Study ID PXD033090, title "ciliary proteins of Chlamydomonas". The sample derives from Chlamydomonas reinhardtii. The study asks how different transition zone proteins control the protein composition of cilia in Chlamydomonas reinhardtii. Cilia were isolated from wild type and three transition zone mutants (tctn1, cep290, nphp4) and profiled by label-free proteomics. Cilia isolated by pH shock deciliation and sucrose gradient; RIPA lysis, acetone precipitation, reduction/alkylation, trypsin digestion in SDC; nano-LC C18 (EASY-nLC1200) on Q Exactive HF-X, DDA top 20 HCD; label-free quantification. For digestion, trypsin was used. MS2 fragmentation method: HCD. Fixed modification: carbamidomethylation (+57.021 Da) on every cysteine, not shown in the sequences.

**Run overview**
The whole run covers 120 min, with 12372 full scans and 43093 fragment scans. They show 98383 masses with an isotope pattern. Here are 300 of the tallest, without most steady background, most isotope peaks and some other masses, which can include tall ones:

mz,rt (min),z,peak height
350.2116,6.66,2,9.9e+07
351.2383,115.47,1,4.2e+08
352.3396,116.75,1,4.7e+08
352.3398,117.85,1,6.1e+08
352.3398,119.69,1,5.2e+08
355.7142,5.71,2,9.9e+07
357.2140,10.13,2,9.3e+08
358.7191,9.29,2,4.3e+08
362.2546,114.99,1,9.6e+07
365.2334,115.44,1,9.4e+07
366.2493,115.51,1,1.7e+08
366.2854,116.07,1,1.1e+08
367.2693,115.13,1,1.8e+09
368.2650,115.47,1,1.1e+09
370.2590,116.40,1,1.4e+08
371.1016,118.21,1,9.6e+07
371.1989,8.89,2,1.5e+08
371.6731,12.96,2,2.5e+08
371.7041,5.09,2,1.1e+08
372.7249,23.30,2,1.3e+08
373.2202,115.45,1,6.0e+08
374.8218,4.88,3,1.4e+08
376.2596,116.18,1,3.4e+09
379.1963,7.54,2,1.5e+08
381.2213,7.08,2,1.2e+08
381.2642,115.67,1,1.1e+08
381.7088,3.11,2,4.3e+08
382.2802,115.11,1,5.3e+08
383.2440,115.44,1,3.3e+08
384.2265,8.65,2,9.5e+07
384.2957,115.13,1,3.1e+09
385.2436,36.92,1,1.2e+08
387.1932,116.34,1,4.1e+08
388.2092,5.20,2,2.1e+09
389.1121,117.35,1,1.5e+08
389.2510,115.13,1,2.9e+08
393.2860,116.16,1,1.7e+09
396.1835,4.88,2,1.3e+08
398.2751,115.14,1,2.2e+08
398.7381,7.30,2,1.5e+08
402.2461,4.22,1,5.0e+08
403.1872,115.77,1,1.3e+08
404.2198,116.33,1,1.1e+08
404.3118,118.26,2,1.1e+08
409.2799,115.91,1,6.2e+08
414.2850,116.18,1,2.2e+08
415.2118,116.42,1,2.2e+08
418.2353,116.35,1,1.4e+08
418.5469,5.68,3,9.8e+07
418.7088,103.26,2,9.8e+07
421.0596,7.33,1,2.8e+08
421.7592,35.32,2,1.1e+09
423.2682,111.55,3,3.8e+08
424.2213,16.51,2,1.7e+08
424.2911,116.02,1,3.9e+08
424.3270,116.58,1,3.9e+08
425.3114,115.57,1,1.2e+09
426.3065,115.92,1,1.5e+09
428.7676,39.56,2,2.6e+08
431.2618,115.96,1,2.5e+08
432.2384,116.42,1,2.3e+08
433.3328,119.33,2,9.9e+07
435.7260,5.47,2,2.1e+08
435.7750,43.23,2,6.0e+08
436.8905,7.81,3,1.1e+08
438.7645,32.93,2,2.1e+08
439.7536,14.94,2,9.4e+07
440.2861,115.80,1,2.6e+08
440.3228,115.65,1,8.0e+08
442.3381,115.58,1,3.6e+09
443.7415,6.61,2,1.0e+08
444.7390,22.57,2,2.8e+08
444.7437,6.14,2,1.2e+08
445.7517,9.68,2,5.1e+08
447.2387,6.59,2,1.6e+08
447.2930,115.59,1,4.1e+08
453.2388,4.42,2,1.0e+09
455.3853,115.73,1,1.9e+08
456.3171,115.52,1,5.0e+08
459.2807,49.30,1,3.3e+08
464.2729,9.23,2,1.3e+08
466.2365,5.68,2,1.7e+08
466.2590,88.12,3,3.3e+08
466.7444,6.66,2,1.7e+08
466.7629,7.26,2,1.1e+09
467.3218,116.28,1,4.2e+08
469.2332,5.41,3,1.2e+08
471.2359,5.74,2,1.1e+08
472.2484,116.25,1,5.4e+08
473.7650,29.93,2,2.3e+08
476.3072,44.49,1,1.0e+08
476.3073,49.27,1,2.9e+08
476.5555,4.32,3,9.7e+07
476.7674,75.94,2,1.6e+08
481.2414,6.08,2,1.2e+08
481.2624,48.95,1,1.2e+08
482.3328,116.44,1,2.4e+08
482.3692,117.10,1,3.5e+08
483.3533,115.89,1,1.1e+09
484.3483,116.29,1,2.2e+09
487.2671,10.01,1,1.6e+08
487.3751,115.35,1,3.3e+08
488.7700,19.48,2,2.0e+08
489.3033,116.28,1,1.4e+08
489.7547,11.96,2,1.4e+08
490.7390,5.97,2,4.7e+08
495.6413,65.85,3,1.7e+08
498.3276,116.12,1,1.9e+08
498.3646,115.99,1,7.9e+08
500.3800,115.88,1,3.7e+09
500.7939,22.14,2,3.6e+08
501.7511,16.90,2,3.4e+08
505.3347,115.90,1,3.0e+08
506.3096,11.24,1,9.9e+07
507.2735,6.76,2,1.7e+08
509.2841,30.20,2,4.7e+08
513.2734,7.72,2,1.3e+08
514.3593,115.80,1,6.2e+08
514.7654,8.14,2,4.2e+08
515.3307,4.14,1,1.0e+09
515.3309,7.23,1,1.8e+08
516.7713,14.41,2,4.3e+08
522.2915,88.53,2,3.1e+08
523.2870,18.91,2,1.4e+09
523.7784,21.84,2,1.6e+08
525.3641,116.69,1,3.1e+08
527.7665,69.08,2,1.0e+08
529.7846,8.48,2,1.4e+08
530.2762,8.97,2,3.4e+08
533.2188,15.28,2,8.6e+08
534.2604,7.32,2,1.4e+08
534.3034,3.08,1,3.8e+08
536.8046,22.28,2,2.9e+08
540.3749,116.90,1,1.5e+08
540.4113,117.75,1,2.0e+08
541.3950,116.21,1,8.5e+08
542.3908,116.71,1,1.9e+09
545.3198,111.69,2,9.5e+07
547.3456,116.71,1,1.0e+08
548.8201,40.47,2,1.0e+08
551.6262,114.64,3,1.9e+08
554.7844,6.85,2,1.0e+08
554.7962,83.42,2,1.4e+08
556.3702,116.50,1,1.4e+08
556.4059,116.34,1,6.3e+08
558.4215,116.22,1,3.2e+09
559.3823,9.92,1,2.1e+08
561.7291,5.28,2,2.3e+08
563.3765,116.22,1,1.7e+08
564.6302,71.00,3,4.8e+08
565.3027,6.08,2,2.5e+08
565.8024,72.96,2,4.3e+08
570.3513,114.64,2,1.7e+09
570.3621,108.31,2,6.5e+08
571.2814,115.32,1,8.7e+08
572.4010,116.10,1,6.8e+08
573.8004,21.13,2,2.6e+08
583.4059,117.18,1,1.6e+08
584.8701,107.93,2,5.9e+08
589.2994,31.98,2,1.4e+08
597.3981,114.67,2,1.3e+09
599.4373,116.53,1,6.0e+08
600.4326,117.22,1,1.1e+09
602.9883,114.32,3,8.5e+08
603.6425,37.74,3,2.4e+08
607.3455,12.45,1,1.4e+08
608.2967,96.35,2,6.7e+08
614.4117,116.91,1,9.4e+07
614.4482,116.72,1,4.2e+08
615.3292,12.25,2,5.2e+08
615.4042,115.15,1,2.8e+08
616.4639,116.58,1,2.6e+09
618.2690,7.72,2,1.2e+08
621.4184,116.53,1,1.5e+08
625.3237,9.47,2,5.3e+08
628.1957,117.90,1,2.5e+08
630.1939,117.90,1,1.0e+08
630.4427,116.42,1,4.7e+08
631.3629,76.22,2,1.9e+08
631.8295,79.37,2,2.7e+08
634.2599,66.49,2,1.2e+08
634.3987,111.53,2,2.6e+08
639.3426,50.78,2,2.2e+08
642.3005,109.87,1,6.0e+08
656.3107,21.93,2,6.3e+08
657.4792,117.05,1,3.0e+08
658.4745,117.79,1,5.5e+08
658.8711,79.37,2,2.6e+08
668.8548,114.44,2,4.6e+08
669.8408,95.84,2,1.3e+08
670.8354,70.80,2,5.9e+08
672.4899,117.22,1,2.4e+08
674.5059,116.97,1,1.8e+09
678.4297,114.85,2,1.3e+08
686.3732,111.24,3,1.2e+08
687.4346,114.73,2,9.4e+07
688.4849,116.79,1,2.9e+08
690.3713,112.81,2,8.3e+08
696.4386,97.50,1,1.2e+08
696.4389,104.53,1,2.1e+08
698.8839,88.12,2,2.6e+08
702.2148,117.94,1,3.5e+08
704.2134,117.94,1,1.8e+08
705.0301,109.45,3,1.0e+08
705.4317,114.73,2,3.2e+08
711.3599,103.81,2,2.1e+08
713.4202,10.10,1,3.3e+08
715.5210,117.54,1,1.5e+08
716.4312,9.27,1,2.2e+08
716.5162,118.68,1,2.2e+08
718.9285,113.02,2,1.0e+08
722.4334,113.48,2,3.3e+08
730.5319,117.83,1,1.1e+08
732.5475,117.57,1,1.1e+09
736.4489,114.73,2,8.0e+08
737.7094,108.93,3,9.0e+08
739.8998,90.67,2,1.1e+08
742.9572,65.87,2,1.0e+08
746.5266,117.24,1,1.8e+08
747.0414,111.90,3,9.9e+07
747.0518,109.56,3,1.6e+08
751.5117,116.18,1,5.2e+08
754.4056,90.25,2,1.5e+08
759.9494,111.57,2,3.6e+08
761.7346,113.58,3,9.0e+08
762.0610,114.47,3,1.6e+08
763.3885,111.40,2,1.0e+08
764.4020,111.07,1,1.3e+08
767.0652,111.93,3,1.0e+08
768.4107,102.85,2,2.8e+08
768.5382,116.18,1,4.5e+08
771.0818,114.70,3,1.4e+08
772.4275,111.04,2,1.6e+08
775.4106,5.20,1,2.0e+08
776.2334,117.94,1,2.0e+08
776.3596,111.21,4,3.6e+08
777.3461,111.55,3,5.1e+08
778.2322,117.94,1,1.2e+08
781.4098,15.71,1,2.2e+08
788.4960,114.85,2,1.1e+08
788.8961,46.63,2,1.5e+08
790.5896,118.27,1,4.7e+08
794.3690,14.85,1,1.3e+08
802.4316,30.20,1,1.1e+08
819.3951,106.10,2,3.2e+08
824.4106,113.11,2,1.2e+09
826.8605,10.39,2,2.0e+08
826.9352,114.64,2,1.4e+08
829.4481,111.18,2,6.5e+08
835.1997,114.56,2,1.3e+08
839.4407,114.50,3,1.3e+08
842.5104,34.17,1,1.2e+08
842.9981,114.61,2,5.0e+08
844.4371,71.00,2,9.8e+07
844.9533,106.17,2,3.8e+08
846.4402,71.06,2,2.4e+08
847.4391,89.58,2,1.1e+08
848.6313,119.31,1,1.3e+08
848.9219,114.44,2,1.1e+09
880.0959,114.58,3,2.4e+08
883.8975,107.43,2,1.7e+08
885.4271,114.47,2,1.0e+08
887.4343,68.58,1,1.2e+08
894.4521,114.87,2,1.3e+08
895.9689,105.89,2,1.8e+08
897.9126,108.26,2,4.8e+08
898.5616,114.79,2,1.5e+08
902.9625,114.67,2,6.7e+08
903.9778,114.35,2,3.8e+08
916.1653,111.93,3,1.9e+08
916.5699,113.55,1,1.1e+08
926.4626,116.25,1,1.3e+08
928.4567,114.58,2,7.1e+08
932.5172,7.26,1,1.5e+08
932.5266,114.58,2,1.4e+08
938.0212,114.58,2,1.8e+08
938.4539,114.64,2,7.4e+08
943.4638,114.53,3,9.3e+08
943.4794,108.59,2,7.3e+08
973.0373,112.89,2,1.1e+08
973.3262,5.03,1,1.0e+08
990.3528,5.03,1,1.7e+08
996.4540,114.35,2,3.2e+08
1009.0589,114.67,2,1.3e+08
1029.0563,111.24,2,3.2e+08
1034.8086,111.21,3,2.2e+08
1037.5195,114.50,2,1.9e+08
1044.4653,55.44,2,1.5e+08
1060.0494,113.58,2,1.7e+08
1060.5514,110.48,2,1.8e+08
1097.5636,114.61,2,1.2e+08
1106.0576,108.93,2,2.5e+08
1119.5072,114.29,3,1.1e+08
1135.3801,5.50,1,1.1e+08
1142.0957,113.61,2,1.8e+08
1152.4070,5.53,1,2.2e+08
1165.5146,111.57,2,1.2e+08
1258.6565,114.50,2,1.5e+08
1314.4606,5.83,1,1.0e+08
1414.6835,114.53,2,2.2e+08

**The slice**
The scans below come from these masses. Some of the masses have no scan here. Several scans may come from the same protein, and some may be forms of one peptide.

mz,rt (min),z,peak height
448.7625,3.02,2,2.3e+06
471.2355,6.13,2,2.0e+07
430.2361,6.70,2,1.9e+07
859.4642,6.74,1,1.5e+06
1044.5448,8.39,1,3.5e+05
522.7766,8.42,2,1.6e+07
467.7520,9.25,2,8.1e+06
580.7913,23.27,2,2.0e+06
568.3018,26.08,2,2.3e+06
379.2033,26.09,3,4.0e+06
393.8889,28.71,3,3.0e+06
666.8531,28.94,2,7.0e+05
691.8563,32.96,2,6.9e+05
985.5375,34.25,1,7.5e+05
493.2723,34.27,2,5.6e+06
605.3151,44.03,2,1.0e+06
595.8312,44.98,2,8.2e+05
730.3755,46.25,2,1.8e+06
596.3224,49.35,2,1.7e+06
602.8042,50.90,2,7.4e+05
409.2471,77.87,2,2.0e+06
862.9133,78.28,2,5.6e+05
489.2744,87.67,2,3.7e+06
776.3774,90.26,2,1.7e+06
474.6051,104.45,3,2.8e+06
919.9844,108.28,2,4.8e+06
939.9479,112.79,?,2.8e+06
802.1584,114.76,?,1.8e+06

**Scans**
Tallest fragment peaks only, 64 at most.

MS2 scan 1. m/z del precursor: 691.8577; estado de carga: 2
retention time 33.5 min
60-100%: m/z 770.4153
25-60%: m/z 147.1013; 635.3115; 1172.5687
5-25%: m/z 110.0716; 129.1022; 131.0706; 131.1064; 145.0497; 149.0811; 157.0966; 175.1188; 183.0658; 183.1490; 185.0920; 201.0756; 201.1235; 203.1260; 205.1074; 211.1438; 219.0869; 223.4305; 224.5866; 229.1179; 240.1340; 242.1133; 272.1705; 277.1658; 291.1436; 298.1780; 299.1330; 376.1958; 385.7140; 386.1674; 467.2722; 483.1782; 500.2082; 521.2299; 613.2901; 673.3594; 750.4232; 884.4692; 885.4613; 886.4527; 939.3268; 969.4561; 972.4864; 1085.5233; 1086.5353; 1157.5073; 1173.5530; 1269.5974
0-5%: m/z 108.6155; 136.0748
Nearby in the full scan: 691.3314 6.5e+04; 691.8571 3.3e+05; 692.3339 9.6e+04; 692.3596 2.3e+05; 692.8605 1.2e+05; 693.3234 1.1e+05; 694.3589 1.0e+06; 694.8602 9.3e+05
Top hit: LPSGGSNPPSLGGSR
Confidence: almost certain, 99%
Protein: Coiled-coil domain-containing protein 39 (CCDC39, A8IQE0)
Explained peaks: y8 (770.4153), y13 (1172.5687), y14^2 (635.3115), a2 (183.1490), y7 (673.3594), b2 (211.1438), y1 (175.1188), internal SL (201.1235), internal PS (185.0920), y8^2 (385.7140), y12 M+1 (1086.5353), internal PSGGSN (500.2082), y12 (1085.5233), y4 (376.1958), y9 (884.4692), y14 (1269.5974), internal SNP (299.1330), internal PS-CO (157.0966), b7 (613.2901), internal PSGGS (386.1674), internal PSG (242.1133), b3 (298.1780)

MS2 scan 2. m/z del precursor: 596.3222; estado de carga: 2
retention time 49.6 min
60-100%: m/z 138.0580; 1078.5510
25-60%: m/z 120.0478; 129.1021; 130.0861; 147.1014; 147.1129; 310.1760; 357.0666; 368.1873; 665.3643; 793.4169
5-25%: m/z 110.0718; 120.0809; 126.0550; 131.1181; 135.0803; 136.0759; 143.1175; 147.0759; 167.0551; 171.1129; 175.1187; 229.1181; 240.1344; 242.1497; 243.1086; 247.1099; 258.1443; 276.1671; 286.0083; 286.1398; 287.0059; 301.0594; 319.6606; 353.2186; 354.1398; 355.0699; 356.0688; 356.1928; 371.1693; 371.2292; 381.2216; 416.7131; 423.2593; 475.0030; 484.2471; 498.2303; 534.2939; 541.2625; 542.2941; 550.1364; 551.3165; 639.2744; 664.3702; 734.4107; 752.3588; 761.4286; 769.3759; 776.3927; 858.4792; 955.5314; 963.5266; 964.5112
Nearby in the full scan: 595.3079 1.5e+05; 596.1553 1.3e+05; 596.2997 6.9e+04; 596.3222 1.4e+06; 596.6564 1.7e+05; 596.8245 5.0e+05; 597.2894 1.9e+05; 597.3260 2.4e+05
Top hit: IN[Deamidated]GLQNQIYK
Confidence: almost certain, 99%
Protein: Coiled-coil domain-containing protein 39 (CCDC39, A8IQE0)
Explained peaks: y9 (1078.5510), y1 (147.1129), y2 (310.1760), y1-NH3 (130.0861), y6 (793.4169), y5 (665.3643), y1-H2O (129.1021), y8 (963.5266), immonium Y (136.0759), y6-NH3 (776.3927), b2 (229.1181), b3 (286.1398), b7-NH3 (752.3588), a3 (258.1443), internal QNQ (371.1693), y4 (551.3165), y3 (423.2593), internal LQN (356.1928), b7 (769.3759), y4-NH3 (534.2939)

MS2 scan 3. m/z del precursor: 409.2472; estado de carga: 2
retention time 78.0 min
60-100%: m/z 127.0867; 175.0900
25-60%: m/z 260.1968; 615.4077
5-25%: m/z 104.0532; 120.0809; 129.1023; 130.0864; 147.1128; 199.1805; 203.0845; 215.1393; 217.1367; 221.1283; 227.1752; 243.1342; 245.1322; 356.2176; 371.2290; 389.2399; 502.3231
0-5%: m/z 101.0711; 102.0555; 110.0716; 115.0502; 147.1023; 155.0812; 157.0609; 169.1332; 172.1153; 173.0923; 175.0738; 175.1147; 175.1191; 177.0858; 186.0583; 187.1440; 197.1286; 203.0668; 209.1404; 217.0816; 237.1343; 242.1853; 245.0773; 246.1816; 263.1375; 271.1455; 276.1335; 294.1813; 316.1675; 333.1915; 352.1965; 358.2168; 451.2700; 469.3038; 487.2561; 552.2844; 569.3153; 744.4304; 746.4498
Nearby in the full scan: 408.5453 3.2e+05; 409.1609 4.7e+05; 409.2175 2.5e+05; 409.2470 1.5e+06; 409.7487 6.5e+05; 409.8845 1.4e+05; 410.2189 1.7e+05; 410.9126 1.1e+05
Top hit: AMLLELK
Confidence: almost certain, 99%
Protein: Coiled-coil domain-containing protein 39 (CCDC39, A8IQE0)
Explained peaks: a2 (175.0900), y2 (260.1968), y5 (615.4077), internal LLE (356.2176), y1 (147.1128), internal LL (227.1752), b2 (203.0845), y4 (502.3231), y3-H2O (371.2290), y1-H2O (129.1023), internal LL-CO (199.1805), internal ML-CO (217.1367), internal LE (243.1342), y3 (389.2399), immonium M (104.0532), y1-NH3 (130.0864), internal LE-CO (215.1393), internal ML (245.1322), y2-H2O (242.1853), b3 (316.1675), y6 (746.4498), internal MLLE (487.2561), internal MLL (358.2168), immonium E (102.0555), internal LLEL (469.3038)

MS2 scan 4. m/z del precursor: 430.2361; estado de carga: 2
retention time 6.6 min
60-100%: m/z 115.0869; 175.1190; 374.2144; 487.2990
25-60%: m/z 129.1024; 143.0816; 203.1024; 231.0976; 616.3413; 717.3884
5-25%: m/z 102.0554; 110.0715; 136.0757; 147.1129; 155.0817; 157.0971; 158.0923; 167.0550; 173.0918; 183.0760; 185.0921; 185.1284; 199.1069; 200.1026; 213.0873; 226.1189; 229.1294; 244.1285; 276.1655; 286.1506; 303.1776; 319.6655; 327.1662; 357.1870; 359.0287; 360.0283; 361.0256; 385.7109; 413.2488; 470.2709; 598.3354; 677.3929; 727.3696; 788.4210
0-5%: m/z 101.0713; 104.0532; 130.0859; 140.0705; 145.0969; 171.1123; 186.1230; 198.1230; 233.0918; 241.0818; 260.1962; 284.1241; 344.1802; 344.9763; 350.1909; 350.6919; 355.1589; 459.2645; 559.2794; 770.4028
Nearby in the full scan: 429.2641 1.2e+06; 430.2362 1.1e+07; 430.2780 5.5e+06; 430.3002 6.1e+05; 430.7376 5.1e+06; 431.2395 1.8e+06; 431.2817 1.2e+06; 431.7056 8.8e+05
Top hit: AATELAQR
Confidence: almost certain, 99%
Protein: Coiled-coil domain-containing protein 39 (CCDC39, A8IQE0)
Explained peaks: y4 (487.2990), y3 (374.2144), a2 (115.0869), y1 (175.1190), y6 (717.3884), y5 (616.3413), b2 (143.0816), internal TE-CO (203.1024), internal TE (231.0976), internal TE-H2O (213.0873), internal AT (173.0918), b3-H2O (226.1189), y2 (303.1776), y7-H2O^2 (385.7109), y2-NH3 (286.1506), b3 (244.1285), y3-NH3 (357.1870), y5-H2O (598.3354), internal AT-H2O (155.0817), y1-NH3 (158.0923), internal LA (185.1284), immonium E (102.0554), y7 (788.4210), internal AQ (200.1026), y4-NH3 (470.2709), immonium Q (101.0713), internal TEL (344.1802), b4-H2O (355.1589), internal AT-CO (145.0969), y6-H2O^2 (350.1909)

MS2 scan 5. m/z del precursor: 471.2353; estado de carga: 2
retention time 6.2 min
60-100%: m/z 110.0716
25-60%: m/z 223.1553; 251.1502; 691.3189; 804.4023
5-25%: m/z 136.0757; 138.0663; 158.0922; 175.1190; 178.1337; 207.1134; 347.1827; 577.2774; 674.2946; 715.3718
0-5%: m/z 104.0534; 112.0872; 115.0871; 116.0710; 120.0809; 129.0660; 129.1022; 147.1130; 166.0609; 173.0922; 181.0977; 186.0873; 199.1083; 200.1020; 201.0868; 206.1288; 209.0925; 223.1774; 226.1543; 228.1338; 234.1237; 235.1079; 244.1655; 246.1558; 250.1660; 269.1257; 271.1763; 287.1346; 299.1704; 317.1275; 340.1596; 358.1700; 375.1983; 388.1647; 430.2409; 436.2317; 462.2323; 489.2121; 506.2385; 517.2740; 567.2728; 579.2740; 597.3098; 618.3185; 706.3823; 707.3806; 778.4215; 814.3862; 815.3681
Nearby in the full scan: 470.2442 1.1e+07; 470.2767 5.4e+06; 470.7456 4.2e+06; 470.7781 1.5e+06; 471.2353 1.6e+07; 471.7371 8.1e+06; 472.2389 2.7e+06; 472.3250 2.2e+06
Top hit: HLNAMAER
Confidence: almost certain, 99%
Protein: Coiled-coil domain-containing protein 39 (CCDC39, A8IQE0)
Explained peaks: immonium H (110.0716), a2 (223.1553), y6 (691.3189), b2 (251.1502), y7 (804.4023), y1 (175.1190), y5 (577.2774), b3-H2O (347.1827), y6-NH3 (674.2946), y1-NH3 (158.0922), y3-NH3 (358.1700), y4 (506.2385), internal NAM (317.1275), immonium R-NH3 (112.0872), internal LNA (299.1704), y2-NH3 (287.1346), immonium M (104.0534), y3 (375.1983), internal NAMA (388.1647), internal LN (228.1338), b4 (436.2317), internal NA (186.0873), precursor-H2O^2 (462.2323), y4-NH3 (489.2121), b5 (567.2728), internal AE-CO (173.0922), internal AE (201.0868)

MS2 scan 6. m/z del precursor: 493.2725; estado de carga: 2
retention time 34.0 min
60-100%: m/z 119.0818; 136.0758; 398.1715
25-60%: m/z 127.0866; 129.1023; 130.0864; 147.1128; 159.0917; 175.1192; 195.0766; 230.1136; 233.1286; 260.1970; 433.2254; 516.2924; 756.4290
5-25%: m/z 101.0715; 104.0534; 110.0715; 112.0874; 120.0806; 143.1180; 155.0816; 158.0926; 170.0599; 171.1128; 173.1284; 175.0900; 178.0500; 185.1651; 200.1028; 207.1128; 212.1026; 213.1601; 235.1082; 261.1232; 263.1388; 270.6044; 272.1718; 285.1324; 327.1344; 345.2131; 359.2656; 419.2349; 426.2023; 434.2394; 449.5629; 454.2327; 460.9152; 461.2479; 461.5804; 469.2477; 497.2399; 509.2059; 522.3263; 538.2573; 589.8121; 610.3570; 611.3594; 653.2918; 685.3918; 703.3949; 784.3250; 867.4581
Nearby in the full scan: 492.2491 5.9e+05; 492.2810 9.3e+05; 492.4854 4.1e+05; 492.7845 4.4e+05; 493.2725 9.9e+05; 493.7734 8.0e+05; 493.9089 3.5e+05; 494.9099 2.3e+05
Top hit: TQAYYVIK
Confidence: almost certain, 99%
Protein: Coiled-coil domain-containing protein 39 (CCDC39, A8IQE0)
Explained peaks: immonium Y (136.0758), internal AYY (398.1715), b2 (230.1136), y1 (147.1128), y6 (756.4290), y2 (260.1970), y1-H2O (129.1023), y1-NH3 (130.0864), internal AYYV (497.2399), y3 (359.2656), y4 (522.3263), immonium Q (101.0715), b2-H2O (212.1026), y5 (685.3918), internal YYV (426.2023), y7-NH3 (867.4581)

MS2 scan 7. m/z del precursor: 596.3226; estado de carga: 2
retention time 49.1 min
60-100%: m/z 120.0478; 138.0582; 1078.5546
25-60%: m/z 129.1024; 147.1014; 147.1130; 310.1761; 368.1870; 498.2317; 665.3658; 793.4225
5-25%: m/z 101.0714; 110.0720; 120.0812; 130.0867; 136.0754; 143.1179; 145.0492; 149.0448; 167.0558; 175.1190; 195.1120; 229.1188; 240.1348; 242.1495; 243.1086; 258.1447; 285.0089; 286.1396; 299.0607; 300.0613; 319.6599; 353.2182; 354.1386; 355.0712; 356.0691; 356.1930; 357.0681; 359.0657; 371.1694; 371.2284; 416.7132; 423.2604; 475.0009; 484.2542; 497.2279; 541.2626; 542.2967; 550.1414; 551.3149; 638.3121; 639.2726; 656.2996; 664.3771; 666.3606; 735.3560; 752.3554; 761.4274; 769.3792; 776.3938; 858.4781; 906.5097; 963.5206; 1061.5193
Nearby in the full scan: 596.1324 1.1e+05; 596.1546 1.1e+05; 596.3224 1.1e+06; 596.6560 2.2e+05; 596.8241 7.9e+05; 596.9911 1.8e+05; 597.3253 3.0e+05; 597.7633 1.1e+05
The same precursor as scan 2. Recurring here: that scan's y1, y2, y3, y4, y5, y6, y8 and y9.
Top hit: IN[Deamidated]GLQNQIYK
Confidence: almost certain, 99%
Protein: Coiled-coil domain-containing protein 39 (CCDC39, A8IQE0)
Explained peaks: y9 (1078.5546), y2 (310.1761), y1 (147.1130), y5 (665.3658), y1-H2O (129.1024), y6 (793.4225), y1-NH3 (130.0867), immonium Y (136.0754), y8 (963.5206), b3 (286.1396), y6-NH3 (776.3938), a3 (258.1447), b2 (229.1188), y9-NH3 (1061.5193), b7 (769.3792), internal LQN (356.1930), y4 (551.3149), b7-NH3 (752.3554), y3 (423.2604), immonium Q (101.0714), internal QNQ (371.1694), internal LQNQ (484.2542), y7 (906.5097)

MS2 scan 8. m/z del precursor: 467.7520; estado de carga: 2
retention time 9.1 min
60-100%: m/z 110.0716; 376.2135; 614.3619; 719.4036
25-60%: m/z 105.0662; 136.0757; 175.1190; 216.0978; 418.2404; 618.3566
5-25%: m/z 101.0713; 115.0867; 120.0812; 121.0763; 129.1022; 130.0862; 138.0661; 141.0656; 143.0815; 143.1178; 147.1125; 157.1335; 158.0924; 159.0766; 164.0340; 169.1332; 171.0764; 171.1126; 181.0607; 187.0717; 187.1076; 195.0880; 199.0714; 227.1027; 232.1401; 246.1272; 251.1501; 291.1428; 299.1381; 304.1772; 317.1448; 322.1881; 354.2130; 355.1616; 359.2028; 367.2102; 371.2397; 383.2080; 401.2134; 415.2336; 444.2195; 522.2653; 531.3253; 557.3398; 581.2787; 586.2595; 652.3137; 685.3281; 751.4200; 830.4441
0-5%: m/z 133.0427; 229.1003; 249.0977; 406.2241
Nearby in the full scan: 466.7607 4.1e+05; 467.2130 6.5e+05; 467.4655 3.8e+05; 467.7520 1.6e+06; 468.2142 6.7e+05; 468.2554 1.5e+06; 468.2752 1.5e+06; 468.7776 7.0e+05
Top hit: SQTSLGSVR
Confidence: almost certain, 99%
Protein: Coiled-coil domain-containing protein 39 (CCDC39, A8IQE0)
Explained peaks: y7 (719.4036), b2 (216.0978), y1 (175.1190), y4 (418.2404), y6 (618.3566), y5 (531.3253), immonium Q (101.0713), b2-NH3 (199.0714), b3-H2O (299.1381), y1-NH3 (158.0924), y8-NH3 (830.4441), y8-H2O^2 (415.2336), b3 (317.1448), y4-NH3 (401.2134)
Likely co-fragmented peptide: ALHGSVPVR, 2+, precursor 468.28. Ions: b3 (322.1881), y3 (371.2397), y5 (557.3398), y6 (614.3619), y7 (751.4200)

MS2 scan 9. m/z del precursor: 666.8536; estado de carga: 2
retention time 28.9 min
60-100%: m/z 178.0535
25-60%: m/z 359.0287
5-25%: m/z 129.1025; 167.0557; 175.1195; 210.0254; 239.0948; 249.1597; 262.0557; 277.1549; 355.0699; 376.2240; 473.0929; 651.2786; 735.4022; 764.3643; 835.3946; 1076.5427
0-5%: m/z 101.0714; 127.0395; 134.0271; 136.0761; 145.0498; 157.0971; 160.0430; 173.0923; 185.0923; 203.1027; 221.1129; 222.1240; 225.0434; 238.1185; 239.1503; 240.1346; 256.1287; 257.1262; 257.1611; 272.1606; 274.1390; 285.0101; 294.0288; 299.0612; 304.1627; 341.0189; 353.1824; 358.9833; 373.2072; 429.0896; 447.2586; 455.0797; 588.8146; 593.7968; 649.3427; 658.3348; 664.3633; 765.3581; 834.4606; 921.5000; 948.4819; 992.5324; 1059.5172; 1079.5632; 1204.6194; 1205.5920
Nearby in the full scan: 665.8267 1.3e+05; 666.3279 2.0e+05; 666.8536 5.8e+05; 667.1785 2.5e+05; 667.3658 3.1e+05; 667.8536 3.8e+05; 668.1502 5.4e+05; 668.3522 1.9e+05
Top hit: KQQLALSMEER
Confidence: almost certain, 99%
Protein: Coiled-coil domain-containing protein 39 (CCDC39, A8IQE0)
Explained peaks: b7-H2O^2 (376.2240), y7 (835.3946), y9 (1076.5427), y1 (175.1195), y6 (764.3643), y5 (651.2786), y2 (304.1627), y8 (948.4819), b2-H2O (239.1503), b2-NH3 (240.1346), b2 (257.1611), immonium Q (101.0714), y10-H2O^2 (593.7968), precursor-NH3^2 (658.3348), y9-NH3 (1059.5172)
Likely co-fragmented peptide: ASPSASVASSTLTR, 2+, precursor 667.85. Ions: b3 (256.1287), y6 (664.3633), y7 (735.4022), y9 (921.5000)

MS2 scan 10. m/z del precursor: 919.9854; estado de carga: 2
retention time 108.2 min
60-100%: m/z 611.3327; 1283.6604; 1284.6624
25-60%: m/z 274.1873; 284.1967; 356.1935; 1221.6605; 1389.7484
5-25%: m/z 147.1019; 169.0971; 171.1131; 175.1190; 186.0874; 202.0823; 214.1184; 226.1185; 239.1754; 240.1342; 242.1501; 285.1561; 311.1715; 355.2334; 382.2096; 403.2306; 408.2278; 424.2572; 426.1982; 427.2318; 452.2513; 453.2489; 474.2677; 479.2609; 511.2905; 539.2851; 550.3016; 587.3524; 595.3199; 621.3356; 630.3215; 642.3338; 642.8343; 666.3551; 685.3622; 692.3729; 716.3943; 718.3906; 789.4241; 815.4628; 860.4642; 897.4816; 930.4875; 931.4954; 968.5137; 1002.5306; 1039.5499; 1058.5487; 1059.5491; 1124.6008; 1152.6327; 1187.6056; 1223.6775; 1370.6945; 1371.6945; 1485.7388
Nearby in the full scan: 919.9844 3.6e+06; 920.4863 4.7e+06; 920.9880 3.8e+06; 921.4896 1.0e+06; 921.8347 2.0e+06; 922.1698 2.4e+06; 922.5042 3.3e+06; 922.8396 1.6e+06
Top hit: LGLANSPQGADVELAEVR
Confidence: almost certain, 99%
Protein: Coiled-coil domain-containing protein 39 (CCDC39, A8IQE0)
Explained peaks: y12 (1283.6604), internal GLAN (356.1935), b3 (284.1967), y2 (274.1873), y10 M+1 (1059.5491), y10 (1058.5487), y7 (815.4628), y1 (175.1190), y8 (930.4875), y5 (587.3524), y13 (1370.6945), y12^2 (642.3338), b2 (171.1131), y4 (474.2677), internal GLA (242.1501), y6 (716.3943), y3 (403.2306), b4 (355.2334), b5-NH3 (452.2513), b6-NH3 (539.2851)

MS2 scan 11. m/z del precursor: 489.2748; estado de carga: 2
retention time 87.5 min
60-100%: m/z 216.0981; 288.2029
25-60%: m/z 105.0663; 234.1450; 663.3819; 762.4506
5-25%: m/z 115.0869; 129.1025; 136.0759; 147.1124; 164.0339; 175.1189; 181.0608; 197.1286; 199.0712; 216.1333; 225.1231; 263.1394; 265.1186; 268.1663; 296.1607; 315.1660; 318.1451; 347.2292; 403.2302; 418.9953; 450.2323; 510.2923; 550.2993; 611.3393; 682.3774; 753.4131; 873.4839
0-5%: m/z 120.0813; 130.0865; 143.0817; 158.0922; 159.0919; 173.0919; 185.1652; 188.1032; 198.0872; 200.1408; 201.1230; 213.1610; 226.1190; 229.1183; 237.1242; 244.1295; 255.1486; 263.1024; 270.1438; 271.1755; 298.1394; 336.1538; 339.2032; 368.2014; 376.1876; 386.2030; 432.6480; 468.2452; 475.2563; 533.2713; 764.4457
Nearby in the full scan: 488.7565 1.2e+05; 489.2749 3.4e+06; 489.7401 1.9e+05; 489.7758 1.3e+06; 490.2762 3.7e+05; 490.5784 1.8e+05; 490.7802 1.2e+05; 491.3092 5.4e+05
Top hit: SQVLFDLR
Confidence: almost certain, 99%
Protein: Coiled-coil domain-containing protein 39 (CCDC39, A8IQE0)
Explained peaks: y2 (288.2029), b2 (216.0981), y6 (762.4506), y5 (663.3819), y1 (175.1189), y4 (550.2993), b3 (315.1660), b2-NH3 (199.0712), y7-NH3 (873.4839), y3 (403.2302), internal VL-CO (185.1652), b3-NH3 (298.1394), y2-NH3 (271.1755), internal LFD (376.1876), internal VL (213.1610), a2 (188.1032), immonium F (120.0813), b2-H2O (198.0872), internal DL-CO (201.1230), y4-NH3 (533.2713), y1-NH3 (158.0922), y3-NH3 (386.2030), internal DL (229.1183), internal VLFD (475.2563), internal FD (263.1024)

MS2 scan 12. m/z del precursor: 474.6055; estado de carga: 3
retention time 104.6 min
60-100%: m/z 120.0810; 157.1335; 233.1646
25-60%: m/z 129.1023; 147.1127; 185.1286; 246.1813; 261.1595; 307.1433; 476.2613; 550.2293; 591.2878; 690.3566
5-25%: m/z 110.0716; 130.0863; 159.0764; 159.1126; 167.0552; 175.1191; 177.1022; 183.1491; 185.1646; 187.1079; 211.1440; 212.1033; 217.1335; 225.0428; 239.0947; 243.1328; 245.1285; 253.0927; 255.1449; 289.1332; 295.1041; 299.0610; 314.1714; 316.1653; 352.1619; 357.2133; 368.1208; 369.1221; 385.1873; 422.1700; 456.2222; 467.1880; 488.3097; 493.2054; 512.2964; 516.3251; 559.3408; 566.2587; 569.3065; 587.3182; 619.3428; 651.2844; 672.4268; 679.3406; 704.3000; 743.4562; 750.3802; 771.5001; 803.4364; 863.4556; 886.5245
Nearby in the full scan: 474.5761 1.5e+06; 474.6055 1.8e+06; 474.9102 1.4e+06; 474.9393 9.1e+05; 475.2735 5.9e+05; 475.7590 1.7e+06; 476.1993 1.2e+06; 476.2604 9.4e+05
Top hit: ALVDHDVLALEVK
Confidence: almost certain, 99%
Protein: Coiled-coil domain-containing protein 39 (CCDC39, A8IQE0)
Explained peaks: a2 (157.1335), y1 (147.1127), y1-H2O (129.1023), y2 (246.1813), b2 (185.1286), immonium H (110.0716), y5 (559.3408), y9^2 (512.2964), internal VDHD (467.1880), y1-NH3 (130.0863), b7 (750.3802), y6 (672.4268), y8 (886.5245), y3-H2O (357.2133), internal ALE (314.1714), internal VDH (352.1619), y4 (488.3097), y11^2 (619.3428), b8 (863.4556), internal DHD (368.1208), y7 (771.5001)
Likely co-fragmented peptide: LPFASALATGADCK, 3+, precursor 474.58. Ions: b2 (211.1440), y2 (307.1433), y3 (422.1700), y4 (493.2054), y5 (550.2293), b6 (587.3182)

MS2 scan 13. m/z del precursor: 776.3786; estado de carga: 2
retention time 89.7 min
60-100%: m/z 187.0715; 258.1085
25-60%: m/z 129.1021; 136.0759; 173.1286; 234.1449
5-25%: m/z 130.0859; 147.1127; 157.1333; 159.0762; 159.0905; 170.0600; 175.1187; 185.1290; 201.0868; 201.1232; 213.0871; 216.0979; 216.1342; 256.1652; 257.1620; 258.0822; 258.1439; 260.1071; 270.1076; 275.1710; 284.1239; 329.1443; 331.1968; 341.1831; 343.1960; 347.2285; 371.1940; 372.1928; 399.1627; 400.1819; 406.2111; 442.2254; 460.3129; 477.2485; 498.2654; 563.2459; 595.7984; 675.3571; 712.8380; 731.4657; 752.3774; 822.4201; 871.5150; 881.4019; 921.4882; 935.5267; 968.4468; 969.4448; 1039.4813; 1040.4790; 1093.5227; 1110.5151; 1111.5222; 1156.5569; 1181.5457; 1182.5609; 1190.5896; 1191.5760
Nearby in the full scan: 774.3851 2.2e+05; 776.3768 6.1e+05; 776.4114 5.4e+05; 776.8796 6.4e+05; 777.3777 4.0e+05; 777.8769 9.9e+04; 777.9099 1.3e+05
Top hit: DAAIAAASEQFAMQK
Confidence: almost certain, 99%
Protein: Coiled-coil domain-containing protein 39 (CCDC39, A8IQE0)
Explained peaks: b3 (258.1085), b2 (187.0715), y1-H2O (129.1021), b4 (371.1940), y1 (147.1127), a2 (159.0762), y10 M+1 (1111.5222), y4 (477.2485), y10 (1110.5151), internal AAI (256.1652), y3 (406.2111), y2-NH3 (258.1439), y11 (1181.5457), y1-NH3 (130.0859), b5 (442.2254), y2-H2O (257.1620), y9 (1039.4813), y7 (881.4019), y8 (968.4468), y2 (275.1710), y6 (752.3774), a4 (343.1960)

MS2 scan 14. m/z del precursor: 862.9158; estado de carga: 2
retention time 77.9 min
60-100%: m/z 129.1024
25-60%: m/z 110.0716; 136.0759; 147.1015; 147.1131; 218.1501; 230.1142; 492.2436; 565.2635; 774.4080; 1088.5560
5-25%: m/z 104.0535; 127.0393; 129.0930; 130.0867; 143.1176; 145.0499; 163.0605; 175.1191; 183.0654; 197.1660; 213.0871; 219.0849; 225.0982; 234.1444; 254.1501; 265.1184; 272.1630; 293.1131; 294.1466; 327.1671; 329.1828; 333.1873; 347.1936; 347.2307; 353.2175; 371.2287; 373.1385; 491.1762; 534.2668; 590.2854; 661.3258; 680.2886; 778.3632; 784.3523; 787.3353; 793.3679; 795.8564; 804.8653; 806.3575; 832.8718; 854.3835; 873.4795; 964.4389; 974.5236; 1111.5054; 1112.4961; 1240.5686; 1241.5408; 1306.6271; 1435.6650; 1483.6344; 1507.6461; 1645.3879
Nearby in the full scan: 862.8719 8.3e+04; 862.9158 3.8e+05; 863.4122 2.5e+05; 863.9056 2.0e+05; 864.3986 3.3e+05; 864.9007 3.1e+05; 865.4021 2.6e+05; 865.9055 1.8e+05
Top hit: KLENEFGNLDSMEAK
Confidence: almost certain, 99%
Protein: Coiled-coil domain-containing protein 39 (CCDC39, A8IQE0)
Explained peaks: y1-H2O (129.1024), y2 (218.1501), y1 (147.1131), y5 (565.2635), y9 (964.4389), immonium M (104.0535), y1-NH3 (130.0867), b3-H2O (353.2175), y13 (1483.6344), y10 (1111.5054), y3-H2O (329.1828), b3 (371.2287), y3 (347.1936), b13 (1507.6461), y6 (680.2886), y7 (793.3679), precursor-NH3^2 (854.3835), y11 (1240.5686)

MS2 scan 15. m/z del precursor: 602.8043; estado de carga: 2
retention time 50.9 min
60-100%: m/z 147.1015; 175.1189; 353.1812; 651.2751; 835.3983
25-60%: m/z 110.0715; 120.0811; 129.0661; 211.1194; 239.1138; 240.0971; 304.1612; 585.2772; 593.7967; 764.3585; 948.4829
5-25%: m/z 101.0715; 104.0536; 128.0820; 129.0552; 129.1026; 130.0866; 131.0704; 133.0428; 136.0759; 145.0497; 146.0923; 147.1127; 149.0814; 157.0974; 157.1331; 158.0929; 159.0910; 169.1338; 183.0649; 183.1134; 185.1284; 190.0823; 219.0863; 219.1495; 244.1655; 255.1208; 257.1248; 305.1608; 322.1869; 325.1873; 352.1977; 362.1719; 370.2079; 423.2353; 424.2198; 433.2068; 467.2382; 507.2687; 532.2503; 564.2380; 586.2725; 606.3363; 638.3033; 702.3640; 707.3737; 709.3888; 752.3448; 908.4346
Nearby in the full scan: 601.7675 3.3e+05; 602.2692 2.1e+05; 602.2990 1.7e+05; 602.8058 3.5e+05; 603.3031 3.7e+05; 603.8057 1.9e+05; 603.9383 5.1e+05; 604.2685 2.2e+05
Against scan 9, the neutral mass is about 128.10 Da lighter. The peaks in common include that scan's y1, y2, y5, y6, y7 and y8.
Top hit: QQLALSMEER
Confidence: almost certain, 99%
Protein: Coiled-coil domain-containing protein 39 (CCDC39, A8IQE0)
Explained peaks: y1 (175.1189), y5 (651.2751), b3-NH3 (353.1812), y7 (835.3983), y6 (764.3585), b2-NH3 (240.0971), y8 (948.4829), b2-H2O (239.1138), precursor-H2O^2 (593.7967), y2 (304.1612), b2 (257.1248), b4-NH3 (424.2198), internal LA (185.1284), internal LA-CO (157.1331), a1 (101.0715), y4 (564.2380), y1-NH3 (158.0929), b3-H2O (352.1977), b3 (370.2079), b4-H2O (423.2353), y3 (433.2068), immonium M (104.0536)

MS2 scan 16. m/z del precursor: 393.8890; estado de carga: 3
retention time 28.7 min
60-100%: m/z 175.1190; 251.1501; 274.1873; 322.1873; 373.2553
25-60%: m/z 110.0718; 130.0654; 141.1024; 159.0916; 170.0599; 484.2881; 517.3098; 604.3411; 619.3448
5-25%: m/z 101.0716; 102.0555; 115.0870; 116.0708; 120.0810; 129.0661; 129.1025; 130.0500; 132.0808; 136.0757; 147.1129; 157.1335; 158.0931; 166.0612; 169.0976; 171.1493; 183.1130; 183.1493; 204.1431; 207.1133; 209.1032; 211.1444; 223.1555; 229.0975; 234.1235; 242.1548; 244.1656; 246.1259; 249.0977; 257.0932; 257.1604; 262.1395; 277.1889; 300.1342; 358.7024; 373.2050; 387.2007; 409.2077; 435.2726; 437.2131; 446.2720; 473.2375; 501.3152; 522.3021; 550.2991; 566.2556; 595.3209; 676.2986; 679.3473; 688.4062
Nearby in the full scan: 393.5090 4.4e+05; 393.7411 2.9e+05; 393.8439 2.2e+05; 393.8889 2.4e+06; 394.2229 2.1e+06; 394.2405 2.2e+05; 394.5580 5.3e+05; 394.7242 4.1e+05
Top hit: IHALDEQVVR
Confidence: almost certain, 99%
Protein: a variant or close relative of Coiled-coil domain-containing protein 39 (CCDC39, A8IQE0)
Explained peaks: y1 (175.1190), y2 (274.1873), y3 (373.2553), b2 (251.1501), b3 (322.1873), y4-NH3 (484.2881), immonium H (110.0718), immonium E (102.0555), b5 (550.2991), a5 (522.3021), y2-NH3 (257.1604), y4 (501.3152), y1-NH3 (158.0931), immonium Q (101.0716), internal HALD (437.2131), b6 (679.3473), internal HA (209.1032), b4 (435.2726), a2 (223.1555)

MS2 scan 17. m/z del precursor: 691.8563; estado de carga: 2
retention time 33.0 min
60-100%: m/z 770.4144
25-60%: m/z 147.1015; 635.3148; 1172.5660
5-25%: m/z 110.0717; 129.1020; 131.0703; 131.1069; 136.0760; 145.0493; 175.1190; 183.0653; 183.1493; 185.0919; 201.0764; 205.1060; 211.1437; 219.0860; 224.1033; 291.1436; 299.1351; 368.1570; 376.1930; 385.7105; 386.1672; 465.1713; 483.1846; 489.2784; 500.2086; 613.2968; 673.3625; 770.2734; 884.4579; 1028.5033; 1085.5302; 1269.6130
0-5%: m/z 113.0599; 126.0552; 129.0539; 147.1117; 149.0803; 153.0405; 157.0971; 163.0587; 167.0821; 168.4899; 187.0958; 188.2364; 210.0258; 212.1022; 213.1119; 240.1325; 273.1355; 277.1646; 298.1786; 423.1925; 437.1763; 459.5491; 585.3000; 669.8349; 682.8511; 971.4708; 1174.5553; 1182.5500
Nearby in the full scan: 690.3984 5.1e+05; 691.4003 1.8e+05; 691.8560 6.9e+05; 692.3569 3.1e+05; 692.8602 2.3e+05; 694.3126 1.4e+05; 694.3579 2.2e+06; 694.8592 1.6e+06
Same precursor as scan 1. Recurring here: that scan's y7, y8, y8^2, y9, y12, y13, y14 and y14^2.
Top hit: LPSGGSNPPSLGGSR
Confidence: almost certain, 99%
Protein: Coiled-coil domain-containing protein 39 (CCDC39, A8IQE0)
Explained peaks: y8 (770.4144), y13 (1172.5660), y14^2 (635.3148), y7 (673.3625), a2 (183.1493), y12 (1085.5302), y9 (884.4579), y8^2 (385.7105), internal PSGGSN (500.2086), b2 (211.1437), y1 (175.1190), internal PS (185.0919), y4 (376.1930), y11 (1028.5033), b7 (613.2968), internal SNP (299.1351), y14 (1269.6130), internal PSGGS (386.1672), y5 (489.2784), internal PS-CO (157.0971), precursor-H2O^2 (682.8511), b3 (298.1786), internal NP (212.1022), a7 (585.3000), internal PS-H2O (167.0821)

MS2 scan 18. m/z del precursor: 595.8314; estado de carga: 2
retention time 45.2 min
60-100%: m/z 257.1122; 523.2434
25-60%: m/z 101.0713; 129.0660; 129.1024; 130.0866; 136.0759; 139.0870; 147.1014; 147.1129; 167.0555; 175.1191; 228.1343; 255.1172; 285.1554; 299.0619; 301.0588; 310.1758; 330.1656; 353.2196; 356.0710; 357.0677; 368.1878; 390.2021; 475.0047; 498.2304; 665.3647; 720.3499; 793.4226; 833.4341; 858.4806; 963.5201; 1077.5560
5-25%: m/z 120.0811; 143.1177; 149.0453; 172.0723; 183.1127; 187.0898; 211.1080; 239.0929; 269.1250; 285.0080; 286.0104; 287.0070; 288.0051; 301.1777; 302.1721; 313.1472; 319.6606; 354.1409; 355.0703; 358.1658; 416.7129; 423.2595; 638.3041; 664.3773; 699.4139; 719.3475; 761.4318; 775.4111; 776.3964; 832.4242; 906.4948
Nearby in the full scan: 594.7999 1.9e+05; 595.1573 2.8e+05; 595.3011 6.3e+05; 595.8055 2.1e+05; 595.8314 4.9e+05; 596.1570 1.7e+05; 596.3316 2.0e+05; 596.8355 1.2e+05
Compared with scan 2, the neutral mass is about 0.98 Da lighter. The peaks in common include scan 2's y1, y2, y3, y5, y6 and y8. Moved by the same mass: that scan's b2 to 228.1343, b3 to 285.1554, y9 to 1077.5560.
Top hit: INGLQNQIYK
Confidence: almost certain, 99%
Protein: Coiled-coil domain-containing protein 39 (CCDC39, A8IQE0)
Explained peaks: y2 (310.1758), b3 (285.1554), y1-H2O (129.1024), y6 (793.4226), b2 (228.1343), y1 (147.1129), y8 (963.5201), y9 (1077.5560), immonium Y (136.0759), y5 (665.3647), y1-NH3 (130.0866), immonium Q (101.0713), b2-NH3 (211.1080), y6-NH3 (776.3964), y7 (906.4948), y3 (423.2595)

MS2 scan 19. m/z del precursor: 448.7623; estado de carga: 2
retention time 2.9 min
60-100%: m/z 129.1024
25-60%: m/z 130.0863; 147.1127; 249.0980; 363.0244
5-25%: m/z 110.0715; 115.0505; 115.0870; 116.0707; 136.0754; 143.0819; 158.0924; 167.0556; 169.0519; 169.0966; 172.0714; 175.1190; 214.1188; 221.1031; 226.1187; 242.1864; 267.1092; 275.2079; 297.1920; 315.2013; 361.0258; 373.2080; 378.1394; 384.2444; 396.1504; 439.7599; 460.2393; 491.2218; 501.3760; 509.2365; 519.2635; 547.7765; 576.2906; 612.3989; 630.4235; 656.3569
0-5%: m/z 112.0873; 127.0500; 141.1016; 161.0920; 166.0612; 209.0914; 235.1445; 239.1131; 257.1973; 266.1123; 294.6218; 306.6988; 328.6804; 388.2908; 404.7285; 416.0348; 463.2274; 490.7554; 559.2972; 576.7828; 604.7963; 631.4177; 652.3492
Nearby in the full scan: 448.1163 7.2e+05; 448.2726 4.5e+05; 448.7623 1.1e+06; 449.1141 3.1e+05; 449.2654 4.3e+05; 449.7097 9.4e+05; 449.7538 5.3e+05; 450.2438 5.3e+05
Top hit: EHELLKK
Confidence: highly likely, 90%
Protein: Coiled-coil domain-containing protein 39 (CCDC39, A8IQE0)
Explained peaks: y1-H2O (129.1024), y1 (147.1127), y1-NH3 (130.0863), b2-H2O (249.0980), b3-H2O (378.1394), immonium H (110.0715), b2 (267.1092), b4-H2O (491.2218), b3 (396.1504), precursor-H2O^2 (439.7599), y5 (630.4235), y2 (275.2079), y6^2 (384.2444), b4 (509.2365), y4 (501.3760), a2 (239.1131), y2-H2O (257.1973), y3 (388.2908)

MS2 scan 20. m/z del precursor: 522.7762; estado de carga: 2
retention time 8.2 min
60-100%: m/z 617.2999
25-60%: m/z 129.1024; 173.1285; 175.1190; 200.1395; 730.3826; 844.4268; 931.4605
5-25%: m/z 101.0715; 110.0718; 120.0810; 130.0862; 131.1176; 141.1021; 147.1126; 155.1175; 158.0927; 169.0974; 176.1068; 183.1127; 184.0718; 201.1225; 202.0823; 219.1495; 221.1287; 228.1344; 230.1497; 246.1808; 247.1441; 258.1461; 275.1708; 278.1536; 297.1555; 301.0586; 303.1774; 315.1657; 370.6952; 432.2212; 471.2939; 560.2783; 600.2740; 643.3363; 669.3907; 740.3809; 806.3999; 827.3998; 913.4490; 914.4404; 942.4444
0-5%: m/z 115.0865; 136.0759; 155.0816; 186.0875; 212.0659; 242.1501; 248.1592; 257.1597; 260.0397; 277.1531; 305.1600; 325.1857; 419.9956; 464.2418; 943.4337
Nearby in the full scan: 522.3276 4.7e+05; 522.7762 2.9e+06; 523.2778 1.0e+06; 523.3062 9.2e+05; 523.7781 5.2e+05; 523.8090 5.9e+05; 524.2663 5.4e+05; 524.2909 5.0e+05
Top hit: LSNLGQEQR
Confidence: almost certain, 99%
Protein: Coiled-coil domain-containing protein 39 (CCDC39, A8IQE0)
Explained peaks: y5 (617.2999), y1 (175.1190), y7 (844.4268), y8 (931.4605), internal NL-CO (200.1395), y6 (730.3826), a2 (173.1285), y2 (303.1774), b3 (315.1657), b2 (201.1225), internal SN (202.0823), b3-H2O (297.1555), y4 (560.2783), y8-NH3 (914.4404), internal NL (228.1344), b2-H2O (183.1127), y3 (432.2212), y7-NH3 (827.3998), y1-NH3 (158.0927), immonium Q (101.0715), y5-NH3 (600.2740), y8-H2O (913.4490), internal SN-H2O (184.0718), internal GQ (186.0875)

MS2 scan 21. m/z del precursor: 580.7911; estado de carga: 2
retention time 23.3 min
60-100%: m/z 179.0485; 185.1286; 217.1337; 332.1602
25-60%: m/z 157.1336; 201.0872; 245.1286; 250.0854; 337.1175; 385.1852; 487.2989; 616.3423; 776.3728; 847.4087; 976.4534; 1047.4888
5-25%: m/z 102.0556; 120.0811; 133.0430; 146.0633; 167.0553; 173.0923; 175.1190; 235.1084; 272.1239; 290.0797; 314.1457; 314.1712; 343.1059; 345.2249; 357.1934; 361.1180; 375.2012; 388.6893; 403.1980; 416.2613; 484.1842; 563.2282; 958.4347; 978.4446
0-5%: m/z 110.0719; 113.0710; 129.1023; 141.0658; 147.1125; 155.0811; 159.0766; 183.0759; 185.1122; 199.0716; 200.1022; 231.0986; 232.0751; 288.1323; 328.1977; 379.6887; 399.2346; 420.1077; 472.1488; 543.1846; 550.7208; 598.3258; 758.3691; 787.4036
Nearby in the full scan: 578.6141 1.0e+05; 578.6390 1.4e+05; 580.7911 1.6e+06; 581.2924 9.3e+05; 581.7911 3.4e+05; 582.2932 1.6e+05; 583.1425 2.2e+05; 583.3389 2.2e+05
Top hit: IAEACEAAGIR
Confidence: almost certain, 99%
Protein: Coiled-coil domain-containing protein 39 (CCDC39, A8IQE0)
Explained peaks: b2 (185.1286), y8 (847.4087), a2 (157.1336), y7 (776.3728), y9 (976.4534), y5 (487.2989), y6 (616.3423), y10 (1047.4888), internal AE (201.0872), y1 (175.1190), y4 (416.2613), immonium C(cam) (133.0430), y3 (345.2249), internal AE-CO (173.0923), b3 (314.1712), internal EAC (361.1180), internal AEA (272.1239), immonium E (102.0556), internal EAC-H2O (343.1059), internal CE (290.0797), y7^2 (388.6893), y9-H2O (958.4347), y6-H2O (598.3258), internal AE-H2O (183.0759), internal AC (232.0751), y7-H2O (758.3691), y3-NH3 (328.1977), y4-NH3 (399.2346), internal AAG (200.1022), y7-H2O^2 (379.6887)

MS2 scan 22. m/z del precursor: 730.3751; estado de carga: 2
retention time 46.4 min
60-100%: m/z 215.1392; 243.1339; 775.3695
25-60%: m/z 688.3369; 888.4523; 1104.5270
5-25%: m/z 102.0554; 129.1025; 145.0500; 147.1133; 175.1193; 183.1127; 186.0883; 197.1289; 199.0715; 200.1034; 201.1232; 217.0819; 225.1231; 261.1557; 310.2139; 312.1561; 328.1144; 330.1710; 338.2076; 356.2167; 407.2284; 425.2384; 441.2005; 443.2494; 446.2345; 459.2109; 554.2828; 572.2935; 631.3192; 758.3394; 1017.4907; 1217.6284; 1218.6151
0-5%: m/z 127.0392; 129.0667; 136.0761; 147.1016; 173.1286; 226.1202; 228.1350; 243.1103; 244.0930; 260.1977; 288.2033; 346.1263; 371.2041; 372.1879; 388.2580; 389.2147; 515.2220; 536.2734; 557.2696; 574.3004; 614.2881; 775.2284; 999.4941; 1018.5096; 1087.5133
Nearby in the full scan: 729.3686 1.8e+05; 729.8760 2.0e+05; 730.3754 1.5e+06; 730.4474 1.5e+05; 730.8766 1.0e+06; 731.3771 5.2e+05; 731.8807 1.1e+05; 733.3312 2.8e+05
Top hit: ELISEISGGQGQNK
Confidence: almost certain, 99%
Protein: Coiled-coil domain-containing protein 39 (CCDC39, A8IQE0)
Explained peaks: b2 (243.1339), a2 (215.1392), y8 (775.3695), y11 (1104.5270), y7 (688.3369), y9 (888.4523), y4 (446.2345), internal IS (201.1232), y2 (261.1557), b2-H2O (225.1231), internal SE (217.0819), b3-H2O (338.2076), internal SE-H2O (199.0715), y10 (1017.4907), y1-H2O (129.1025), b4-H2O (425.2384), y6 (631.3192), b3 (356.2167), internal IS-H2O (183.1127), b5-H2O (554.2828), a1 (102.0554), y8-NH3 (758.3394), y1 (147.1133), b4 (443.2494), b5 (572.2935), internal GQ (186.0883), y3-H2O (371.2041), y5 (574.3004), y3 (389.2147), internal IS-CO (173.1286), internal QN (243.1103), y5-NH3 (557.2696), y10-H2O (999.4941), y3-NH3 (372.1879), y6-NH3 (614.2881)

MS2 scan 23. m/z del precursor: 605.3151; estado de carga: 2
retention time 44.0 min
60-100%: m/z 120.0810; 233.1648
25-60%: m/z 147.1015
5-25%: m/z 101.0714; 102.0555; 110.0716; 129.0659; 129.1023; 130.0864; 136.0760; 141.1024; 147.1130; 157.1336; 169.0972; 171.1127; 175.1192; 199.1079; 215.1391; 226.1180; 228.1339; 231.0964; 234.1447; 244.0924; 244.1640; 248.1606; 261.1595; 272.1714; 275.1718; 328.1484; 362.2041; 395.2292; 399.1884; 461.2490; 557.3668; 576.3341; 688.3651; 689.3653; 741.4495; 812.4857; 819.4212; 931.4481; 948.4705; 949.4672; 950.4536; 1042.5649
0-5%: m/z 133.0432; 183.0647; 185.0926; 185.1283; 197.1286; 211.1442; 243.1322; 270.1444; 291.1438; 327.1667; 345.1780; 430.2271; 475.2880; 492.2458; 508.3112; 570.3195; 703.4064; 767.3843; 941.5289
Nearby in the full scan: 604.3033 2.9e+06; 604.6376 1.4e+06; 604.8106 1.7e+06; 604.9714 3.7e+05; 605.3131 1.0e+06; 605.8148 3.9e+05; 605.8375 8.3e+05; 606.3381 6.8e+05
Top hit: FLENETLNTK selected as M+1
Confidence: almost certain, 99%
Protein: Coiled-coil domain-containing protein 39 (CCDC39, A8IQE0)
Explained peaks: immonium F (120.0810), a2 (233.1648), y8 M+1 (949.4672), y1 (147.1130), b2 (261.1595), y1-H2O (129.1023), y3 (362.2041), y7 (819.4212), y8 (948.4705), y1-NH3 (130.0864), y5 (576.3341), immonium E (102.0555), y2 (248.1606), y3-NH3 (345.1780), y4 (475.2880), internal TLNT (430.2271)

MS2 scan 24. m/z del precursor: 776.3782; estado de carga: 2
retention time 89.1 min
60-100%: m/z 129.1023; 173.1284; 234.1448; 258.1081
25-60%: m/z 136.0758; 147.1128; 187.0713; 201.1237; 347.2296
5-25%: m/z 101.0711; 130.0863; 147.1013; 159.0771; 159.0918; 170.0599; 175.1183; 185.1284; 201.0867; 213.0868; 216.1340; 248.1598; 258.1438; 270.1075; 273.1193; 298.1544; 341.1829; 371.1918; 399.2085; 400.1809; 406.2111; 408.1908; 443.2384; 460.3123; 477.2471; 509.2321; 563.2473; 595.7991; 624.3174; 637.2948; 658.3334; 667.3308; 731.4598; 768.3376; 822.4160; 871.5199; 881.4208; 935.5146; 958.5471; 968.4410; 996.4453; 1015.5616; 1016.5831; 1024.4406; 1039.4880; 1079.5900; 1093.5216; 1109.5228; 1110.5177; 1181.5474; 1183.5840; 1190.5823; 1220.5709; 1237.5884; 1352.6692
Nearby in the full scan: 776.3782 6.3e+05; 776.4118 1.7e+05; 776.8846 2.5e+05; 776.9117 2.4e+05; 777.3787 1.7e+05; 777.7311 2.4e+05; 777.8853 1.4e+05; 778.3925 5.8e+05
Same precursor as scan 13. Shared peaks include that scan's y1, y3, y4, y7, y8, y9, y10 and y11.
Top hit: DAAIAAASEQFAMQK
Confidence: almost certain, 99%
Protein: Coiled-coil domain-containing protein 39 (CCDC39, A8IQE0)
Explained peaks: b3 (258.1081), y1-H2O (129.1023), b2 (187.0713), y1 (147.1128), y11 (1181.5474), y10 (1110.5177), y2-NH3 (258.1438), y9 (1039.4880), y1-NH3 (130.0863), b4 (371.1918), y4 (477.2471), a2 (159.0771), y5 (624.3174), y8 (968.4410), y3 (406.2111), y7 (881.4208), immonium Q (101.0711)

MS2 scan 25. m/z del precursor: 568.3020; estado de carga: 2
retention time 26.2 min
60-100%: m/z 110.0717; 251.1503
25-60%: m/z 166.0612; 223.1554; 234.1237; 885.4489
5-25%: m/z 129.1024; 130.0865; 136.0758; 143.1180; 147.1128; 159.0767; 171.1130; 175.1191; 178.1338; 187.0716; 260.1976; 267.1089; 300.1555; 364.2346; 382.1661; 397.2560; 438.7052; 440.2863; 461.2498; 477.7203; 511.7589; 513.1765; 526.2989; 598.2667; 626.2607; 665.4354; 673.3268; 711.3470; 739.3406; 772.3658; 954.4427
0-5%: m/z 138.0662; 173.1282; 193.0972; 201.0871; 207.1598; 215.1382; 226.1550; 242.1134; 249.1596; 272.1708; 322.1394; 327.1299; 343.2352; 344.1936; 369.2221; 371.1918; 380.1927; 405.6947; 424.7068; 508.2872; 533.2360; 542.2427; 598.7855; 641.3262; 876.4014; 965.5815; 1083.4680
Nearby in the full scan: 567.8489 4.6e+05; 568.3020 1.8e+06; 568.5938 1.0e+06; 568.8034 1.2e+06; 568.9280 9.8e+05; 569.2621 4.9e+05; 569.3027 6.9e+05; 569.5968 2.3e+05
Top hit: LHIMDEHLK
Confidence: almost certain, 99%
Protein: Coiled-coil domain-containing protein 39 (CCDC39, A8IQE0)
Explained peaks: b2 (251.1503), immonium H (110.0717), a2 (223.1554), y7 (885.4489), y6 (772.3658), y8^2 (511.7589), b3 (364.2346), b6 (739.3406), y1-H2O (129.1024), y1 (147.1128), y3 (397.2560), y2 (260.1976), y4 (526.2989), internal MDEH (513.1765), internal EH (267.1089), y1-NH3 (130.0865), b7^2 (438.7052), a6 (711.3470), internal EHL (380.1927), y5 (641.3262), b7 (876.4014), y4-H2O (508.2872)
Likely co-fragmented peptide: AVEAVPKPPVK, 2+, precursor 567.85. Ions: b2 (171.1130), b3 (300.1555), y3 (343.2352), b4 (371.1918), y4 (440.2863), y6 (665.4354)

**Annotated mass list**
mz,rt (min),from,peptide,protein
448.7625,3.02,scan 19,EHELLKK,CCDC39
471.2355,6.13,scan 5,HLNAMAER,CCDC39
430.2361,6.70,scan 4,AATELAQR,CCDC39
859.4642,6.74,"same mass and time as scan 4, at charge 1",AATELAQR,CCDC39
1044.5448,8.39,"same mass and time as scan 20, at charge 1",LSNLGQEQR,CCDC39
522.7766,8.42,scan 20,LSNLGQEQR,CCDC39
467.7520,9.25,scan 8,SQTSLGSVR,CCDC39
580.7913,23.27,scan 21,IAEACEAAGIR,CCDC39
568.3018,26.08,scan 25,LHIMDEHLK,CCDC39
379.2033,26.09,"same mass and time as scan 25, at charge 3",LHIMDEHLK,CCDC39
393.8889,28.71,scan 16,IHALDEQVVR,a variant or close relative of CCDC39
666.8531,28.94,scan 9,KQQLALSMEER,CCDC39
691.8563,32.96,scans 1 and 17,LPSGGSNPPSLGGSR,CCDC39
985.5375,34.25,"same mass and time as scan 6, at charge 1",TQAYYVIK,CCDC39
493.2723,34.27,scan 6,TQAYYVIK,CCDC39
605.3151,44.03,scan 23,FLENETLNTK selected as M+1,CCDC39
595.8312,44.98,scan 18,INGLQNQIYK,CCDC39
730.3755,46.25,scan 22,ELISEISGGQGQNK,CCDC39
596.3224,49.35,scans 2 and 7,IN[Deamidated]GLQNQIYK,CCDC39
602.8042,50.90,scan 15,QQLALSMEER,CCDC39
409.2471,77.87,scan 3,AMLLELK,CCDC39
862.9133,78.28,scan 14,KLENEFGNLDSMEAK,CCDC39
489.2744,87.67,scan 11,SQVLFDLR,CCDC39
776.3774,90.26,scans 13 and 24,DAAIAAASEQFAMQK,CCDC39
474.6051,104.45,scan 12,ALVDHDVLALEVK,CCDC39
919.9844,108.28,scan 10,LGLANSPQGADVELAEVR,CCDC39
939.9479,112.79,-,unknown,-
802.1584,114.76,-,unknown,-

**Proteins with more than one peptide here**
- Scans 1, 2, 3, 4, 5, 6, 7, 8, 9, 10, 11, 12, 13, 14, 15, 16, 17, 18, 19, 20, 21, 22, 23, 24 and 25: 21 peptides of Coiled-coil domain-containing protein 39 (CCDC39, A8IQE0) or of its close relatives.